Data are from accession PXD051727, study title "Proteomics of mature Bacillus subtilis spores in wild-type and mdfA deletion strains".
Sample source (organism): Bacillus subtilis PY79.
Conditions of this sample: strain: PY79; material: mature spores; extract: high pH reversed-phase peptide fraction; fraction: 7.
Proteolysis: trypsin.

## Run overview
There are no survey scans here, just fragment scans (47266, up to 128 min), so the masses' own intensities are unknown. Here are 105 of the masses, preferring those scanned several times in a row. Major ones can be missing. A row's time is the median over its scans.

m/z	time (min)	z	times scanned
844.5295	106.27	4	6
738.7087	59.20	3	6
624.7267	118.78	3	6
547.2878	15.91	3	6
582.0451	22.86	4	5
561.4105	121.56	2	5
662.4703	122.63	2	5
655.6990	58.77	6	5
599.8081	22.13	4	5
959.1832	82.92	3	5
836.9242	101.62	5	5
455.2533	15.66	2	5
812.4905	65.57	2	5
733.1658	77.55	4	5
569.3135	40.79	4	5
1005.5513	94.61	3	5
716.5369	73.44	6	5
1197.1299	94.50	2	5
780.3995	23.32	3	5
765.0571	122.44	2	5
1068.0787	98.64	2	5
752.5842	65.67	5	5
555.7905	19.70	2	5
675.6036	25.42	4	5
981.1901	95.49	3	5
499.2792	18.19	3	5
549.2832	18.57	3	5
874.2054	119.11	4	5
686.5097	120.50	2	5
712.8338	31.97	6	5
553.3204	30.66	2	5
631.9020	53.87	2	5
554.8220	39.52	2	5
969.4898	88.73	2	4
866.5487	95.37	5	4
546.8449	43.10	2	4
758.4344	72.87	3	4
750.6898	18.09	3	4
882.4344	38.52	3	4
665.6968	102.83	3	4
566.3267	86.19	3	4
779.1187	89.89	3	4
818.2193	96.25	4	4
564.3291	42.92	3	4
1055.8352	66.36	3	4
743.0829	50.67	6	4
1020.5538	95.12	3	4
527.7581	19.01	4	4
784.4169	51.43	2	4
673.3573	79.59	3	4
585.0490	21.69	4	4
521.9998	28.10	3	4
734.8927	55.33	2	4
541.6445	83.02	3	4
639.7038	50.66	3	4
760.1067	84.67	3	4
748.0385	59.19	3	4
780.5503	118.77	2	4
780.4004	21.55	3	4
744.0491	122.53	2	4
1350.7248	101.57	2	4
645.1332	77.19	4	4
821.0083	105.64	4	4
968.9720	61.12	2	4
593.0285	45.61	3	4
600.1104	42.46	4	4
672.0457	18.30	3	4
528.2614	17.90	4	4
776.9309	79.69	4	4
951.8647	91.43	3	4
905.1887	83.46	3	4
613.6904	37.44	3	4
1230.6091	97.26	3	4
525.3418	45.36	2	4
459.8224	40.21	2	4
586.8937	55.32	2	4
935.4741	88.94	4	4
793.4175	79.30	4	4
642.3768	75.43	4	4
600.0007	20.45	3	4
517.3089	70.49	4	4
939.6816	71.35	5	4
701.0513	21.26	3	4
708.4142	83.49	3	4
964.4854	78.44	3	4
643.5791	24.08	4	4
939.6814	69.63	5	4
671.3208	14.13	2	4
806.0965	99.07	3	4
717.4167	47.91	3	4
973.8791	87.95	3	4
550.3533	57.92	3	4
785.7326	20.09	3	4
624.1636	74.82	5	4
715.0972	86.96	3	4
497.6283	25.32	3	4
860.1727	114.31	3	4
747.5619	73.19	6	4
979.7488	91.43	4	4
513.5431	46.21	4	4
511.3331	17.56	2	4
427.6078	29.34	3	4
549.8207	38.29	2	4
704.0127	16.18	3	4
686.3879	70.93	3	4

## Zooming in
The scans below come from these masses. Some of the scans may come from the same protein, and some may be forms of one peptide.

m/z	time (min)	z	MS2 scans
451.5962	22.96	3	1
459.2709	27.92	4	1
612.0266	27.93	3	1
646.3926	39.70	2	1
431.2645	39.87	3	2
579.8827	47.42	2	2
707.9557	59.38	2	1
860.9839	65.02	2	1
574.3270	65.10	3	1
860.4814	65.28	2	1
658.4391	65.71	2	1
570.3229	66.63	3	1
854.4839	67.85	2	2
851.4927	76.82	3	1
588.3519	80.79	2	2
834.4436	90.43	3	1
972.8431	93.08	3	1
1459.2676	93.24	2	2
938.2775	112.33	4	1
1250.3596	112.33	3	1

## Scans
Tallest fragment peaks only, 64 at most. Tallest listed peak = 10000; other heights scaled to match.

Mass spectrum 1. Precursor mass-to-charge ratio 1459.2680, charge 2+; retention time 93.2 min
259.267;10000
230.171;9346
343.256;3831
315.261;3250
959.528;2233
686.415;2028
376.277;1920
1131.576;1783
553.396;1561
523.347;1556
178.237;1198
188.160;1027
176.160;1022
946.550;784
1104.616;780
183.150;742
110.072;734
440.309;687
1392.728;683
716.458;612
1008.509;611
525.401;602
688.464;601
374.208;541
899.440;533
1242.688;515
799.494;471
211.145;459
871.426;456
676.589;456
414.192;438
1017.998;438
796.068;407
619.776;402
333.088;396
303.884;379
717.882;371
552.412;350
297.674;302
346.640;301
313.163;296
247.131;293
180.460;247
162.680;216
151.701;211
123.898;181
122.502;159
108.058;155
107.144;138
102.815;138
First choice: (+229.16)-LPIYTETGHHFFLGDC(+57.02)LYFK(+229.16) selected as M+1 (secure)
Protein: Protein-glutamine gamma-glutamyltransferase (tgl, P40746)
Labelled peaks:
whole tag: 230.171
b1: 343.256
a1: 315.261
y5: 959.528
y3: 686.415
y1: 376.277
y7: 1131.576
b3: 553.396
y2: 523.347
b6: 946.550
b8: 1104.616
int PI-CO: 183.150
immonium H: 110.072
b2: 440.309
b4: 716.458
a3: 525.401
a4: 688.464
int PIY: 374.208
y4: 799.494
int PI: 211.145
int GDC(+57.02): 333.088

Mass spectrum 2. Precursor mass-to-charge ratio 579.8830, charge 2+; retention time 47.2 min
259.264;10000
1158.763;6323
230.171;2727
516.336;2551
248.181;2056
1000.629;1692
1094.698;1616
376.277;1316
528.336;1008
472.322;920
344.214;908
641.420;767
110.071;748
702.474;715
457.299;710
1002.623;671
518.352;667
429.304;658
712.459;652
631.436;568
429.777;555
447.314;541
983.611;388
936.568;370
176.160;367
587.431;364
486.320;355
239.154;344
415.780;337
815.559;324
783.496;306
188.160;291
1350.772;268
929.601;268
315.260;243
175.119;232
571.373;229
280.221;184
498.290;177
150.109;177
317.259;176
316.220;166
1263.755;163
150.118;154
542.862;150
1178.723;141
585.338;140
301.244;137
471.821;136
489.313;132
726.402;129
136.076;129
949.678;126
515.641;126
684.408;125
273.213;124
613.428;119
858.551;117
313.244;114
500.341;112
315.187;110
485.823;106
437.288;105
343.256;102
First choice: (+229.16)-NLALAAK(+229.16) (secure)
Protein: Large ribosomal subunit protein uL10 (rplJ, P42923)
Labelled peaks:
precursor: 1158.763
whole tag: 230.171
y1: 376.277
b3: 528.336
b1: 344.214
b4: 641.420
y5: 702.474
b2: 457.299
y3: 518.352
a2: 429.304
b5: 712.459
y4: 631.436
y2: 447.314
y6: 815.559
b6: 783.496
precursor-NH3++: 571.373
y4++: 316.220
y4-H2O: 613.428
a3: 500.341

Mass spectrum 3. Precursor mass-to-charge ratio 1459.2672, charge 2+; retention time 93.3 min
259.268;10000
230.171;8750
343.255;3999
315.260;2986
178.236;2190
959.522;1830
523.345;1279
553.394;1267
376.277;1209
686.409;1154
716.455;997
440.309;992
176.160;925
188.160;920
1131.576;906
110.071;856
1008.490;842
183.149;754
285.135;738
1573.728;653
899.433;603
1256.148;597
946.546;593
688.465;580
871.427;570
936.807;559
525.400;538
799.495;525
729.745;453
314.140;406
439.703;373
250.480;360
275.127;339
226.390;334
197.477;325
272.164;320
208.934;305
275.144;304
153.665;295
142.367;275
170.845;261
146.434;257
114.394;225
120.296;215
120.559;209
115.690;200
First choice: (+229.16)-LPIYTETGHHFFLGDC(+57.02)LYFK(+229.16) selected as M+1 (secure)
Protein: Protein-glutamine gamma-glutamyltransferase (tgl, P40746)
Labelled peaks:
whole tag: 230.171
b1: 343.255
a1: 315.260
y5: 959.522
y2: 523.345
b3: 553.394
y1: 376.277
y3: 686.409
b4: 716.455
b2: 440.309
y7: 1131.576
immonium H: 110.071
b6: 946.546
a4: 688.465
a3: 525.400
y4: 799.495

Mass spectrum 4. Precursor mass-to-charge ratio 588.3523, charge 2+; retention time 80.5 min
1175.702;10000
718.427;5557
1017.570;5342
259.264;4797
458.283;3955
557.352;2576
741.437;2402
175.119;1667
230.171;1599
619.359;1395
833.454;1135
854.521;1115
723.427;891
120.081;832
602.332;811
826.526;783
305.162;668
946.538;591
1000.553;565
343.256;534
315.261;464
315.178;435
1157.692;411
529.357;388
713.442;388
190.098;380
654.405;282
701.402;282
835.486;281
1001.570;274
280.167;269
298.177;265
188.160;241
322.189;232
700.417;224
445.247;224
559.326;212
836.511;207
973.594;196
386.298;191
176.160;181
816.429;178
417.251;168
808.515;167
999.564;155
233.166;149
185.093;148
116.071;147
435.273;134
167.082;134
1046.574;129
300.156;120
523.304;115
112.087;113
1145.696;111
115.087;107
First choice: (+229.16)-LDVPSLFR (secure)
Protein: Protein-glutamine gamma-glutamyltransferase (tgl, P40746)
Labelled peaks:
precursor: 1175.702
y6: 718.427
b2: 458.283
b3: 557.352
b5: 741.437
y1: 175.119
whole tag: 230.171
y5: 619.359
y7: 833.454
b6: 854.521
b5-H2O: 723.427
immonium F: 120.081
y5-NH3: 602.332
a6: 826.526
y2-NH3: 305.162
b1: 343.256
a1: 315.261
a3: 529.357
a5: 713.442
b4: 654.405
y6-NH3: 701.402
int PSL-H2O: 280.167
int PSL: 298.177
y2: 322.189
y6-H2O: 700.417
int PSLF: 445.247
b6-H2O: 836.511
y7-NH3: 816.429
int PS: 185.093
y3: 435.273
int PS-H2O: 167.082
immonium R-NH3: 112.087

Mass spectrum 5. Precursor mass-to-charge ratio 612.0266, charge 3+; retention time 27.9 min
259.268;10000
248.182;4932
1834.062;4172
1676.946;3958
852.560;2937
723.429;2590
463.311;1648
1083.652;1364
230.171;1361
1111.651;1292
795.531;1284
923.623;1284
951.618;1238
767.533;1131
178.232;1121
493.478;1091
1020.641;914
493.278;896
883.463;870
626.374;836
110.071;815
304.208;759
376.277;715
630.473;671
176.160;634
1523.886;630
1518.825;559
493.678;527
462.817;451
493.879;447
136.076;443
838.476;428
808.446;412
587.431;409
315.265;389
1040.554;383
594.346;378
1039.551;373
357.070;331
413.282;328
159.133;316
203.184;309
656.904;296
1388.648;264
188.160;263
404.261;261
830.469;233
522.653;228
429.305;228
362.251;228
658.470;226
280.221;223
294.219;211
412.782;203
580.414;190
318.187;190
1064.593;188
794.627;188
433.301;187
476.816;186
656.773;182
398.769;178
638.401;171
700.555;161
First choice: (+229.16)-K(+229.16)AHGVC(+57.02)PYSK(+229.16) (secure)
Protein: Organic hydroperoxide resistance protein OhrA (ohrA, O34762)
Labelled peaks:
precursor: 1834.062
y4: 723.429
y2: 463.311
a6: 1083.652
whole tag: 230.171
b6: 1111.651
b3: 795.531
a5: 923.623
b5: 951.618
a3: 767.533
y5: 883.463
y3: 626.374
immonium H: 110.071
y1: 376.277
a2: 630.473
immonium Y: 136.076
b1: 587.431
y7 13C: 1040.554
y7: 1039.551
b2: 658.470
b1++: 294.219

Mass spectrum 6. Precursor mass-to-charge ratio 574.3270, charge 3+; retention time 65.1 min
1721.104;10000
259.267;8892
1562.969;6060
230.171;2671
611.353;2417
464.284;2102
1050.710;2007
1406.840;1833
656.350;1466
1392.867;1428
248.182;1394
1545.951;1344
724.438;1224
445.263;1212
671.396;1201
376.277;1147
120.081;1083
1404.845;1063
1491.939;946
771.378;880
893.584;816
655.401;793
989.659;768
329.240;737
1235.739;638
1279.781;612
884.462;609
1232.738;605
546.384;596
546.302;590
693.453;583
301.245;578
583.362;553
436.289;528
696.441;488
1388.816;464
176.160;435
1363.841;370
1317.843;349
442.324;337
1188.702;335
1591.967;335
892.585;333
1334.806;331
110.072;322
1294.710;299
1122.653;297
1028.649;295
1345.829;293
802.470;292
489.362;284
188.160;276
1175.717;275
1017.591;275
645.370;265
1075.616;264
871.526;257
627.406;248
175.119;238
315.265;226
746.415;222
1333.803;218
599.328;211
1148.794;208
First choice: (+229.16)-SQPLFTATVSAVGGR selected as M+1 (probable)
Protein: Organic hydroperoxide resistance protein OhrA (ohrA, O34762)
Labelled peaks:
whole tag: 230.171
b2: 445.263
immonium F: 120.081
b4: 655.401
y6: 546.302
b5: 802.470
y7: 645.370
a4: 627.406
y1: 175.119
y8: 746.415

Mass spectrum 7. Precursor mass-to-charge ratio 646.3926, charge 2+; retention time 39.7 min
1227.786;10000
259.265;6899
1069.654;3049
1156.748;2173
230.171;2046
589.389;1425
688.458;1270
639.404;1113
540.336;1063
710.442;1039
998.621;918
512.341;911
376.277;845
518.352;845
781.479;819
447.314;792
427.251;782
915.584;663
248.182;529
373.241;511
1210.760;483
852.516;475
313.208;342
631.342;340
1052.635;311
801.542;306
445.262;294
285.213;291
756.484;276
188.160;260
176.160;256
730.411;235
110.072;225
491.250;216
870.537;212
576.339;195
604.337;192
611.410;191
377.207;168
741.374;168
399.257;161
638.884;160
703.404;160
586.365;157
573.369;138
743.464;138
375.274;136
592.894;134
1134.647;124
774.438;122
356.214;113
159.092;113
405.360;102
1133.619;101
First choice: (+229.16)-M(+15.99)NIVAAAK(+229.16) (secure)
Protein: Protein-glutamine gamma-glutamyltransferase (tgl, P40746)
Labelled peaks:
whole tag: 230.171
y4: 589.389
y5: 688.458
b4-CH4SO: 639.404
b3-CH4SO: 540.336
b5-CH4SO: 710.442
y1: 376.277
y3: 518.352
b6-CH4SO: 781.479
y2: 447.314
b2-CH4SO: 427.251
y7: 915.584
b7-CH4SO: 852.516
y6: 801.542
b2: 491.250
a3: 576.339
b3: 604.337
b1: 377.207
b4: 703.404
b5: 774.438

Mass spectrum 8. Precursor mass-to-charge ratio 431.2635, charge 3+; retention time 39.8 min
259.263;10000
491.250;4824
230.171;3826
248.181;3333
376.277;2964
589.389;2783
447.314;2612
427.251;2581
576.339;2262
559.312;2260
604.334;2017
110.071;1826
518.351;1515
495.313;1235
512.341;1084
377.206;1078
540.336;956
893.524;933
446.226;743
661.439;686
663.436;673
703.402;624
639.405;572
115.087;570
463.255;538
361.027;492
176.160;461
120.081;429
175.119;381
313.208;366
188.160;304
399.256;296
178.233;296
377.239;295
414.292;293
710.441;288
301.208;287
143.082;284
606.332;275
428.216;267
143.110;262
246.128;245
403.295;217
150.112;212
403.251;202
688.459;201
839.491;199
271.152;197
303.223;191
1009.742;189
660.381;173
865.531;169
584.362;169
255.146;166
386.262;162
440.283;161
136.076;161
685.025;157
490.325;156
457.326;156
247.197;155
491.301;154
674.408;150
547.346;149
The same neutral mass as scan 7, in a different charge state and at about the same time. Recurring here: scan 7's b2, b3, b4, y1, y2, y3, y4 and y5.
First choice: (+229.16)-M(+15.99)NIVAAAK(+229.16) (secure)
Protein: Protein-glutamine gamma-glutamyltransferase (tgl, P40746)
Labelled peaks:
b2: 491.250
whole tag: 230.171
y1: 376.277
y4: 589.389
y2: 447.314
b2-CH4SO: 427.251
a3: 576.339
b3: 604.334
y3: 518.351
b1: 377.206
b3-CH4SO: 540.336
b4: 703.402
b4-CH4SO: 639.405
a2: 463.255
b5-CH4SO: 710.441
y5: 688.459

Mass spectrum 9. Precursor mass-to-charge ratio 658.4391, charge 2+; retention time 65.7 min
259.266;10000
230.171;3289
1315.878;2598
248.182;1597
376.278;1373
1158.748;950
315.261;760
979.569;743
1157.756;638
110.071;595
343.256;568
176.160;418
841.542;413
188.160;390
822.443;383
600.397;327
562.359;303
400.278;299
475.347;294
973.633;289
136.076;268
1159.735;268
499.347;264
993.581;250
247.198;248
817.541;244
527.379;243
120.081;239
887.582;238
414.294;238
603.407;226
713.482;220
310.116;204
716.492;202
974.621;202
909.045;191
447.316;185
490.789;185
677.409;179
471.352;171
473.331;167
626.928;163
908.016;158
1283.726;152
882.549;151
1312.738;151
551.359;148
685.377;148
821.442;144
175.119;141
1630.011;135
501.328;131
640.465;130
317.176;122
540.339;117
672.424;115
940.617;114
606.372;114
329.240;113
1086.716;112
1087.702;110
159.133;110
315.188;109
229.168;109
First choice: (+229.16)-LGVTLQVK(+229.16) (secure)
Protein: Organic hydroperoxide resistance protein OhrA (ohrA, O34762)
Labelled peaks:
whole tag: 230.171
precursor: 1315.878
y1: 376.278
a1: 315.261
b1: 343.256
b6: 841.542
b4: 600.397
b2: 400.278
y2: 475.347
y7: 973.633
b3: 499.347
y5: 817.541
y3: 603.407
b5: 713.482
y4: 716.492
a3: 471.352
b7: 940.617
Looks chimeric with: (+229.16)-IALIATEK(+229.16), 2+, precursor 658.93. Ions: b2 414.294, b3 527.379, y3 606.372, b4 640.465, y4 677.409, y7 974.621

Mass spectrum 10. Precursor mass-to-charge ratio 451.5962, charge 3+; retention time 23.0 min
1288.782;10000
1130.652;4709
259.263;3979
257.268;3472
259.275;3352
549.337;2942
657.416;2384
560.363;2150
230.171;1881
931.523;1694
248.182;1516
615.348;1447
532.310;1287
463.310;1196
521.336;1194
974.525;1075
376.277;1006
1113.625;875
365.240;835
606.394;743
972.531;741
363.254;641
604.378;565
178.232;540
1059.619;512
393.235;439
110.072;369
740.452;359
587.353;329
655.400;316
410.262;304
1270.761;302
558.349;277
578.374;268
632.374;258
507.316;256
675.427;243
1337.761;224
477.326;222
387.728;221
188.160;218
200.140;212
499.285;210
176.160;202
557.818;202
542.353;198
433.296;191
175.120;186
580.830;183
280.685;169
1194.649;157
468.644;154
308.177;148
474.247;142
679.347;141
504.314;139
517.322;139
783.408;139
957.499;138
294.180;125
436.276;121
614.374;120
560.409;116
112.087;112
First choice: (+229.16)-YRM(+15.99)PPSK(+229.16) (secure)
Protein: Protein-glutamine gamma-glutamyltransferase (tgl, P40746)
Labelled peaks:
b2: 549.337
y4: 657.416
y3: 560.363
whole tag: 230.171
b2-NH3: 532.310
y2: 463.310
a2: 521.336
y1: 376.277
a1: 365.240
b1: 393.235
y5-CH4SO: 740.452
b3-CH4SO: 632.374
y3-H2O: 542.353
y3++: 280.685
b3-NH3: 679.347
immonium R-NH3: 112.087

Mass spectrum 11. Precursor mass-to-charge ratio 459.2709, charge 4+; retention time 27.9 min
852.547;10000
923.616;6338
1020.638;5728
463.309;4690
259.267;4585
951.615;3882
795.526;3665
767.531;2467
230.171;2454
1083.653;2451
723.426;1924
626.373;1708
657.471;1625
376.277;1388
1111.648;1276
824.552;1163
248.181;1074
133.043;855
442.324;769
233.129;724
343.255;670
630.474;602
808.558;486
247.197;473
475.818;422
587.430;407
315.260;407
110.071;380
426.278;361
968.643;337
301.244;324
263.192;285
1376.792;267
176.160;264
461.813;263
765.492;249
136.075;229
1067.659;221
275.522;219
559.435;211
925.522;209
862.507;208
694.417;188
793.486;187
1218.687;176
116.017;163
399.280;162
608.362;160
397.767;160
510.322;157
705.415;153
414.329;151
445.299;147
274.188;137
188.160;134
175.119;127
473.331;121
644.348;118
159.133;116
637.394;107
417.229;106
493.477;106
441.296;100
The same neutral mass as scan 5, at another charge and at about the same time. Recurring here: that scan's b1, b3, b5, b6, y1, y2, y3 and y4.
First choice: (+229.16)-K(+229.16)AHGVC(+57.02)PYSK(+229.16) (secure)
Protein: Organic hydroperoxide resistance protein OhrA (ohrA, O34762)
Labelled peaks:
b4: 852.547
a5: 923.616
y2: 463.309
b5: 951.615
b3: 795.526
a3: 767.531
whole tag: 230.171
a6: 1083.653
y4: 723.426
y3: 626.373
y1: 376.277
b6: 1111.648
a4: 824.552
immonium C(cam): 133.043
a2: 630.474
b1: 587.430
immonium H: 110.071
immonium Y: 136.075
a1: 559.435
y3-H2O: 608.362
y4-H2O: 705.415
y2-H2O: 445.299

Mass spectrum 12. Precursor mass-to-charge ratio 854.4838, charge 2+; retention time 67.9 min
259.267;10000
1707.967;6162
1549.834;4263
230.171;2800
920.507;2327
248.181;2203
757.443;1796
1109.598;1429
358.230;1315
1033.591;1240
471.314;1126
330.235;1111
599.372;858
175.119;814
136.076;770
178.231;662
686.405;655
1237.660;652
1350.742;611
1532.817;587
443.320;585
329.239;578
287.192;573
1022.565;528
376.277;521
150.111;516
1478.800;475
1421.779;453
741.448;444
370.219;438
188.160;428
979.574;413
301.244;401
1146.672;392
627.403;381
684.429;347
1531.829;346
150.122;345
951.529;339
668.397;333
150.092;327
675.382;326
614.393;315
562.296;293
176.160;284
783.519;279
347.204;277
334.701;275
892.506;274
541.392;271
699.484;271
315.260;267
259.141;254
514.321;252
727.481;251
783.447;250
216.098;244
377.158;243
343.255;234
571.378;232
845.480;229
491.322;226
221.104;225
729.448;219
First choice: (+229.16)-GALQSAYLLSQATR (secure)
Protein: Protein-glutamine gamma-glutamyltransferase (tgl, P40746)
Labelled peaks:
precursor: 1707.967
whole tag: 230.171
b7: 920.507
b6: 757.443
y10: 1109.598
b2: 358.230
b8: 1033.591
b3: 471.314
a2: 330.235
b4: 599.372
y1: 175.119
immonium Y: 136.076
b5: 686.405
y11: 1237.660
y12: 1350.742
a3: 443.320
b1: 287.192
y9: 1022.565
y13: 1421.779
b9: 1146.672
y8: 951.529
b5-H2O: 668.397
y6: 675.382
y5: 562.296
y3: 347.204
a7: 892.506
y2-NH3: 259.141
a4: 571.378
precursor-H2O++: 845.480
a6: 729.448

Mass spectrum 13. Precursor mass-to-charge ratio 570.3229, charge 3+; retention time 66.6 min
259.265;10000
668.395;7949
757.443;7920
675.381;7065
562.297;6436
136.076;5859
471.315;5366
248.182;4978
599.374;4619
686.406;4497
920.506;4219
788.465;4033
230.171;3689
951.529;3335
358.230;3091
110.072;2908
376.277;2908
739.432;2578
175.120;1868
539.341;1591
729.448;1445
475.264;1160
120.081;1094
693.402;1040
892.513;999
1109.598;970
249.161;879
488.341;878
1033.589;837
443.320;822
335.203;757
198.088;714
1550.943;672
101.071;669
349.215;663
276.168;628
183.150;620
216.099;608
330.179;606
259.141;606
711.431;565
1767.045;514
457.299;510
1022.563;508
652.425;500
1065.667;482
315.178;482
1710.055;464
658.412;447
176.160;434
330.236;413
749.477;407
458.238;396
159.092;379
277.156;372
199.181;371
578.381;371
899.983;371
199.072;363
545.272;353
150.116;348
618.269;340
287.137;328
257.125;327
First choice: (+229.16)-GALQSAYLLSQATR selected as M+1 (secure)
Protein: Protein-glutamine gamma-glutamyltransferase (tgl, P40746)
Labelled peaks:
b5-H2O: 668.395
b6: 757.443
y6: 675.381
y5: 562.297
immonium Y: 136.076
b3: 471.315
b4: 599.374
b5: 686.406
b7: 920.506
y7: 788.465
whole tag: 230.171
y8: 951.529
b2: 358.230
b6-H2O: 739.432
y1: 175.120
a6: 729.448
y4: 475.264
a7: 892.513
y10: 1109.598
int YL-CO: 249.161
b8: 1033.589
a3: 443.320
int QS-H2O: 198.088
immonium Q: 101.071
y2: 276.168
int QS: 216.099
y3-NH3: 330.179
y2-NH3: 259.141
y9: 1022.563
a5: 658.412
a2: 330.236
y4-NH3: 458.238
int YL: 277.156
y5-NH3: 545.272
int QSA: 287.137

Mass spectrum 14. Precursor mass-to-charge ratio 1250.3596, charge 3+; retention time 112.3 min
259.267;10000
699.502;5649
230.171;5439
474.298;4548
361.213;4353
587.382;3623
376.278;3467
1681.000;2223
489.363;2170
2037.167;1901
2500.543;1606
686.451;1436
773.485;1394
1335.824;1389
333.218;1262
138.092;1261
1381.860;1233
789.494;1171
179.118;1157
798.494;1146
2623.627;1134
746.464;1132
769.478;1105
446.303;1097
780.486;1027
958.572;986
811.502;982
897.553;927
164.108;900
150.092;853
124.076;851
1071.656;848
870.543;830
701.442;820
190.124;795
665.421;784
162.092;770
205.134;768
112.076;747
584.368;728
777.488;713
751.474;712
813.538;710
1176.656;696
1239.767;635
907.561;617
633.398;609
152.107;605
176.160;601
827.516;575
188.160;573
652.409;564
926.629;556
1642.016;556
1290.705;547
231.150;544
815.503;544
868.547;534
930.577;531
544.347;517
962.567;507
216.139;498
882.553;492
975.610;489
First choice: (+229.16)-MIIVSGQLLRPQDIEN(+0.98)WQIDQDLNPLLK(+229.16) (favoured) / (+229.16)-MIIVSGQLLRPQDIENWQ(+0.98)IDQDLNPLLK(+229.16) (outside chance)
The site of the modification is ambiguous.
Protein: Protein-glutamine gamma-glutamyltransferase (tgl, P40746)
Labelled peaks, assuming the first:
y4: 699.502
whole tag: 230.171
b2: 474.298
b1: 361.213
b3: 587.382
y1: 376.278
y2: 489.363
b4: 686.451
b5: 773.485
a1: 333.218
a2: 446.303
b7: 958.572
b8: 1071.656
y5: 813.538
y6: 926.629
b20++: 1290.705
a7: 930.577

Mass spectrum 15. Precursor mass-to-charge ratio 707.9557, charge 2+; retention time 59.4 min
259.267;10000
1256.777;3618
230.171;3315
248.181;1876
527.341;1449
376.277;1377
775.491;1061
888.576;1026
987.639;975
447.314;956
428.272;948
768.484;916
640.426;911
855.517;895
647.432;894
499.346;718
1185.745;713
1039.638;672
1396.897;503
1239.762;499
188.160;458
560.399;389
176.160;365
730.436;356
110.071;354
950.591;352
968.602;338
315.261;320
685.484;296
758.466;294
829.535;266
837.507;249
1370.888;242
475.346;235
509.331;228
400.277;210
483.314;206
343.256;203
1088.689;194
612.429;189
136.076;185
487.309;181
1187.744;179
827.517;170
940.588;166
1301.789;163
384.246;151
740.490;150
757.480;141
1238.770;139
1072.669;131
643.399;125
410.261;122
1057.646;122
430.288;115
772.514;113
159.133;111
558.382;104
First choice: (+229.16)-PTVIQSIAK(+229.16) (secure)
Protein: Uridylate kinase (pyrH, O31749)
Labelled peaks:
whole tag: 230.171
b3: 527.341
y1: 376.277
y5: 775.491
y6: 888.576
y7: 987.639
y2: 447.314
b2: 428.272
b5: 768.484
b4: 640.426
b6: 855.517
y4: 647.432
a3: 499.346
b8: 1039.638
y3: 560.399
b7-H2O: 950.591
b7: 968.602
y5-NH3: 758.466
b6-H2O: 837.507
b3-H2O: 509.331
a2: 400.277
y8: 1088.689
a4: 612.429
a6: 827.517
a5: 740.490
y5-H2O: 757.480
b2-H2O: 410.261
y2-NH3: 430.288

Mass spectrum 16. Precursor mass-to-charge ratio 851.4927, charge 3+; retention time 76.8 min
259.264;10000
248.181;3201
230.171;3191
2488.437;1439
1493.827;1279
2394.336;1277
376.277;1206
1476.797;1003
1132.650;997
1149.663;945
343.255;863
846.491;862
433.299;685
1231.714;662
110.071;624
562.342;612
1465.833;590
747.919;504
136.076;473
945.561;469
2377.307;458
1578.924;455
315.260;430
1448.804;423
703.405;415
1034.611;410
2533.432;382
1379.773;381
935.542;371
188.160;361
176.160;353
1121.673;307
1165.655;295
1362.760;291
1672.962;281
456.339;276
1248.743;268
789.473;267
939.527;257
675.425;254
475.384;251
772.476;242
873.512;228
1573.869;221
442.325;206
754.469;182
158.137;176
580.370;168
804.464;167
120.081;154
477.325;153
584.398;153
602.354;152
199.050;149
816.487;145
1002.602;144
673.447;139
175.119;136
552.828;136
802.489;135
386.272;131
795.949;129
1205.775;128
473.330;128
First choice: unidentified

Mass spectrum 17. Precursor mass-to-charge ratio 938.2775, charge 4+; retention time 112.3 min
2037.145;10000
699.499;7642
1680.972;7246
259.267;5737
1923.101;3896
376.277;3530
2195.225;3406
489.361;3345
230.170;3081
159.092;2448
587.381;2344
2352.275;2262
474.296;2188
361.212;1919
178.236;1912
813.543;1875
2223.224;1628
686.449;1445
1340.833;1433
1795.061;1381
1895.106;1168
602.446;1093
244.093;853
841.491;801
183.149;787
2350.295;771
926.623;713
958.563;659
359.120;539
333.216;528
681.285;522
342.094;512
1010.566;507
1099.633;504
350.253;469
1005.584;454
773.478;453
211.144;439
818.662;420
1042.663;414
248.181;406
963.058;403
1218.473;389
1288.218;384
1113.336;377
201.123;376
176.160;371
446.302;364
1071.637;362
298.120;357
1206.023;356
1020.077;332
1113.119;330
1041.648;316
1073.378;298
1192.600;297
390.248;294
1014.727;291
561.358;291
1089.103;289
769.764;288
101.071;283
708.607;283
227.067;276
First choice: (+229.16)-MIIVSGQLLRPQDIENWQIDQDLNPLLK(+229.16) selected as M+2 (probable)
Protein: Protein-glutamine gamma-glutamyltransferase (tgl, P40746)
Labelled peaks:
b16: 2037.145
y4: 699.499
b13: 1680.972
b15: 1923.101
y1: 376.277
a17: 2195.225
y2: 489.361
whole tag: 230.170
immonium W: 159.092
b3: 587.381
b2: 474.296
b1: 361.212
y5: 813.543
b17: 2223.224
b4: 686.449
b10: 1340.833
a15: 1895.106
y3: 602.446
int QD: 244.093
int PL-CO: 183.149
y6: 926.623
b7: 958.563
int DQD: 359.120
a1: 333.216
b16-NH3++: 1010.566
y4++: 350.253
b5: 773.478
int PL: 211.144
a2: 446.302
b8: 1071.637
y7: 1041.648
immonium Q: 101.071

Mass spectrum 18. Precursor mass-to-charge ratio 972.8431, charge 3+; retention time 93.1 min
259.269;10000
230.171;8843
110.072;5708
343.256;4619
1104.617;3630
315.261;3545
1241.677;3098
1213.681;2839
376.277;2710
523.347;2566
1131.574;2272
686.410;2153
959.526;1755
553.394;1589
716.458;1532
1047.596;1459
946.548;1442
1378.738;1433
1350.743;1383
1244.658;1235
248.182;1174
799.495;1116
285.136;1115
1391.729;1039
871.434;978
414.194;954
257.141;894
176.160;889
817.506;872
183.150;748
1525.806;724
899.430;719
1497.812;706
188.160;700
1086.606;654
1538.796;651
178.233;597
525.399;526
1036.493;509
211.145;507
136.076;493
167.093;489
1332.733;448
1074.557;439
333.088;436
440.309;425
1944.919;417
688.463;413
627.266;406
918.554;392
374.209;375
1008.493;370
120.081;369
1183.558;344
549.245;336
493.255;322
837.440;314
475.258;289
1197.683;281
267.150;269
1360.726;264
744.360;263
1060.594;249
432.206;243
First choice: (+229.16)-LPIYTETGHHFFLGDC(+57.02)LYFK(+229.16) (secure)
Protein: Protein-glutamine gamma-glutamyltransferase (tgl, P40746)
Labelled peaks:
whole tag: 230.171
immonium H: 110.072
b1: 343.256
b8: 1104.617
a1: 315.261
b9: 1241.677
a9: 1213.681
y1: 376.277
y2: 523.347
y7: 1131.574
y3: 686.410
y5: 959.526
b3: 553.394
b4: 716.458
b7: 1047.596
b6: 946.548
b10: 1378.738
a10: 1350.743
y8: 1244.658
y4: 799.495
int HF: 285.136
y9: 1391.729
int HF-CO: 257.141
b5: 817.506
int PI-CO: 183.150
b11: 1525.806
a11: 1497.812
b8-H2O: 1086.606
y10: 1538.796
a3: 525.399
int PI: 211.145
immonium Y: 136.076
y6: 1074.557
int GDC(+57.02): 333.088
b2: 440.309
a4: 688.463
a6: 918.554
int PIY: 374.209
immonium F: 120.081
int PIYT: 475.258
b10-H2O: 1360.726
int HFF: 432.206

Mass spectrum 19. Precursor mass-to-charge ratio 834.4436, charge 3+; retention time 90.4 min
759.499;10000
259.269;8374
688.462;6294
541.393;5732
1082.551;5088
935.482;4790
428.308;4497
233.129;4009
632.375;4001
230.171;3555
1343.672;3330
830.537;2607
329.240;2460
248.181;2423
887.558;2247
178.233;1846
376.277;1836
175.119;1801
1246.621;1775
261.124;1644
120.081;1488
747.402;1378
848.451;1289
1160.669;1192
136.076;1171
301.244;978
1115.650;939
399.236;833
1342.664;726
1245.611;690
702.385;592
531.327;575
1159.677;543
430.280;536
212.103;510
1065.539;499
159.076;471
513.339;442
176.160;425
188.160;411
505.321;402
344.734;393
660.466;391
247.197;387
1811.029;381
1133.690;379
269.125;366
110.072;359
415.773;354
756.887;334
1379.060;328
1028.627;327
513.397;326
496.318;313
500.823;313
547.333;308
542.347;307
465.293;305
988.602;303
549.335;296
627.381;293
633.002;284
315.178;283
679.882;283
First choice: (+229.16)-VVIFAAGTGNPYFSTDTTAALR (secure)
Protein: Uridylate kinase (pyrH, O31749)
Labelled peaks:
b5: 759.499
b4: 688.462
b3: 541.393
y10: 1082.551
y9: 935.482
b2: 428.308
int PY-CO: 233.129
y6: 632.375
whole tag: 230.171
b6: 830.537
b1: 329.240
b7: 887.558
y1: 175.119
int PY: 261.124
immonium F: 120.081
y7: 747.402
y8: 848.451
immonium Y: 136.076
a1: 301.244
y12: 1342.664
y11: 1245.611
y5: 531.327
b10: 1159.677
y4: 430.280
int NP: 212.103
int GT: 159.076
a4: 660.466
int GNP: 269.125
a3: 513.397
b8: 988.602

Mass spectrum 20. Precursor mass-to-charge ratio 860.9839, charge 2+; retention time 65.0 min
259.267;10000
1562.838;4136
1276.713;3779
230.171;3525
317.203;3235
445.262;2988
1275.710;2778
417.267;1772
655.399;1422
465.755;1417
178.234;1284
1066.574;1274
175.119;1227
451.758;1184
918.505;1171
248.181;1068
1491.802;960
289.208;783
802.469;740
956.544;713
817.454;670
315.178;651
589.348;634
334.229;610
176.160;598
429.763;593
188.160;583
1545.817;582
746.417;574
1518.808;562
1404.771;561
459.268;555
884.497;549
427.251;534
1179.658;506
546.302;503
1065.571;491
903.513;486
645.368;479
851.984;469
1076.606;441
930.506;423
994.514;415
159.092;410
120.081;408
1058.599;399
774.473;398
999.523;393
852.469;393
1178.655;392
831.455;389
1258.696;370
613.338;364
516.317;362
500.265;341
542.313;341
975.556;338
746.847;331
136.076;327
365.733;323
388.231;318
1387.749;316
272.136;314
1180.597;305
First choice: (+229.16)-SQPLFTATVSAVGGR selected as M+1 (secure)
Protein: Organic hydroperoxide resistance protein OhrA (ohrA, O34762)
Labelled peaks:
y13 13C: 1276.713
whole tag: 230.171
b1: 317.203
b2: 445.262
y13: 1275.710
a2: 417.267
b4: 655.399
y11 13C: 1066.574
y1: 175.119
y10: 918.505
a1: 289.208
b5: 802.469
b7-H2O: 956.544
y9: 817.454
y8: 746.417
y5: 459.268
b2-H2O: 427.251
y12 13C: 1179.658
y6: 546.302
y11: 1065.571
b6: 903.513
y7: 645.368
immonium F: 120.081
a5: 774.473
y12: 1178.655
b3: 542.313
y4: 388.231
y3-NH3: 272.136

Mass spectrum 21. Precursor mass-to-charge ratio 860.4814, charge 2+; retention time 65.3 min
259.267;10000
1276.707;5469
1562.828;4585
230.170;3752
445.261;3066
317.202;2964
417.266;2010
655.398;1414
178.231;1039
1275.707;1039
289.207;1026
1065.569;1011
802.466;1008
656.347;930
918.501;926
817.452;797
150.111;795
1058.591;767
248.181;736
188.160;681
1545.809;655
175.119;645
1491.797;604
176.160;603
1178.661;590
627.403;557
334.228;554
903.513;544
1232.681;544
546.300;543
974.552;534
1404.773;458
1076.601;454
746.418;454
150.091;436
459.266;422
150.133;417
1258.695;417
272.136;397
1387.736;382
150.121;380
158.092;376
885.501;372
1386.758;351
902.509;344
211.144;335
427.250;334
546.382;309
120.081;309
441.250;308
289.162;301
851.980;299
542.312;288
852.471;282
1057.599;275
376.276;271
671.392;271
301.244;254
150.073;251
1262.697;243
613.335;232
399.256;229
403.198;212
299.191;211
First choice: (+229.16)-SQPLFTATVSAVGGR (secure)
Protein: Organic hydroperoxide resistance protein OhrA (ohrA, O34762)
Labelled peaks:
whole tag: 230.170
b2: 445.261
b1: 317.202
a2: 417.266
b4: 655.398
y13: 1275.707
a1: 289.207
y11: 1065.569
b5: 802.466
y10: 918.501
y9: 817.452
y1: 175.119
y12: 1178.661
a4: 627.403
b6: 903.513
y6: 546.300
b7: 974.552
y8: 746.418
y5: 459.266
y3-NH3: 272.136
y1-NH3: 158.092
b6-H2O: 885.501
b2-H2O: 427.250
immonium F: 120.081
y3: 289.162
b3: 542.312

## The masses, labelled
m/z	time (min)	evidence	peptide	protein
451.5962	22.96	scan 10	(+229.16)-YRM(+15.99)PPSK(+229.16)	tgl
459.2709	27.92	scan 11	(+229.16)-K(+229.16)AHGVC(+57.02)PYSK(+229.16)	ohrA
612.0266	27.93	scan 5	(+229.16)-K(+229.16)AHGVC(+57.02)PYSK(+229.16)	ohrA
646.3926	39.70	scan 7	(+229.16)-M(+15.99)NIVAAAK(+229.16)	tgl
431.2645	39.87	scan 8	(+229.16)-M(+15.99)NIVAAAK(+229.16)	tgl
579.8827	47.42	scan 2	(+229.16)-NLALAAK(+229.16)	rplJ
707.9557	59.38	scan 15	(+229.16)-PTVIQSIAK(+229.16)	pyrH
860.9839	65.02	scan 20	(+229.16)-SQPLFTATVSAVGGR selected as M+1	ohrA
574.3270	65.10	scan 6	(+229.16)-SQPLFTATVSAVGGR selected as M+1	ohrA
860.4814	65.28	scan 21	(+229.16)-SQPLFTATVSAVGGR	ohrA
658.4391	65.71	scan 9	(+229.16)-LGVTLQVK(+229.16)	ohrA
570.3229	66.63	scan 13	(+229.16)-GALQSAYLLSQATR selected as M+1	tgl
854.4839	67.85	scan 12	(+229.16)-GALQSAYLLSQATR	tgl
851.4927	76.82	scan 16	unknown	-
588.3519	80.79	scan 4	(+229.16)-LDVPSLFR	tgl
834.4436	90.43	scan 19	(+229.16)-VVIFAAGTGNPYFSTDTTAALR	pyrH
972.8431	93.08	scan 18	(+229.16)-LPIYTETGHHFFLGDC(+57.02)LYFK(+229.16)	tgl
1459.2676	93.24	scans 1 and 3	(+229.16)-LPIYTETGHHFFLGDC(+57.02)LYFK(+229.16) selected as M+1	tgl
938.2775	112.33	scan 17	(+229.16)-MIIVSGQLLRPQDIENWQIDQDLNPLLK(+229.16) selected as M+2	tgl
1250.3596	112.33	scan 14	(+229.16)-MIIVSGQLLRPQDIEN(+0.98)WQIDQDLNPLLK(+229.16) (site uncertain)	tgl

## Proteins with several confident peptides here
- Scans 1, 3, 4, 7, 8, 10, 12, 13, 14, 17 and 18: 6 peptides of Protein-glutamine gamma-glutamyltransferase (tgl, P40746). These scans cover residues 1-28, 53-60, 94-100, 154-173 and 221-242 of its 245 residues.
- Scans 5, 6, 9, 11, 20 and 21: 3 peptides of Organic hydroperoxide resistance protein OhrA (ohrA, O34762). These scans cover residues 2-16, 96-103 and 118-127 of its 141 residues.
- Scans 15 and 19: 2 peptides of Uridylate kinase (pyrH, O31749). These scans cover residues 28-36 and 128-149 of its 240 residues.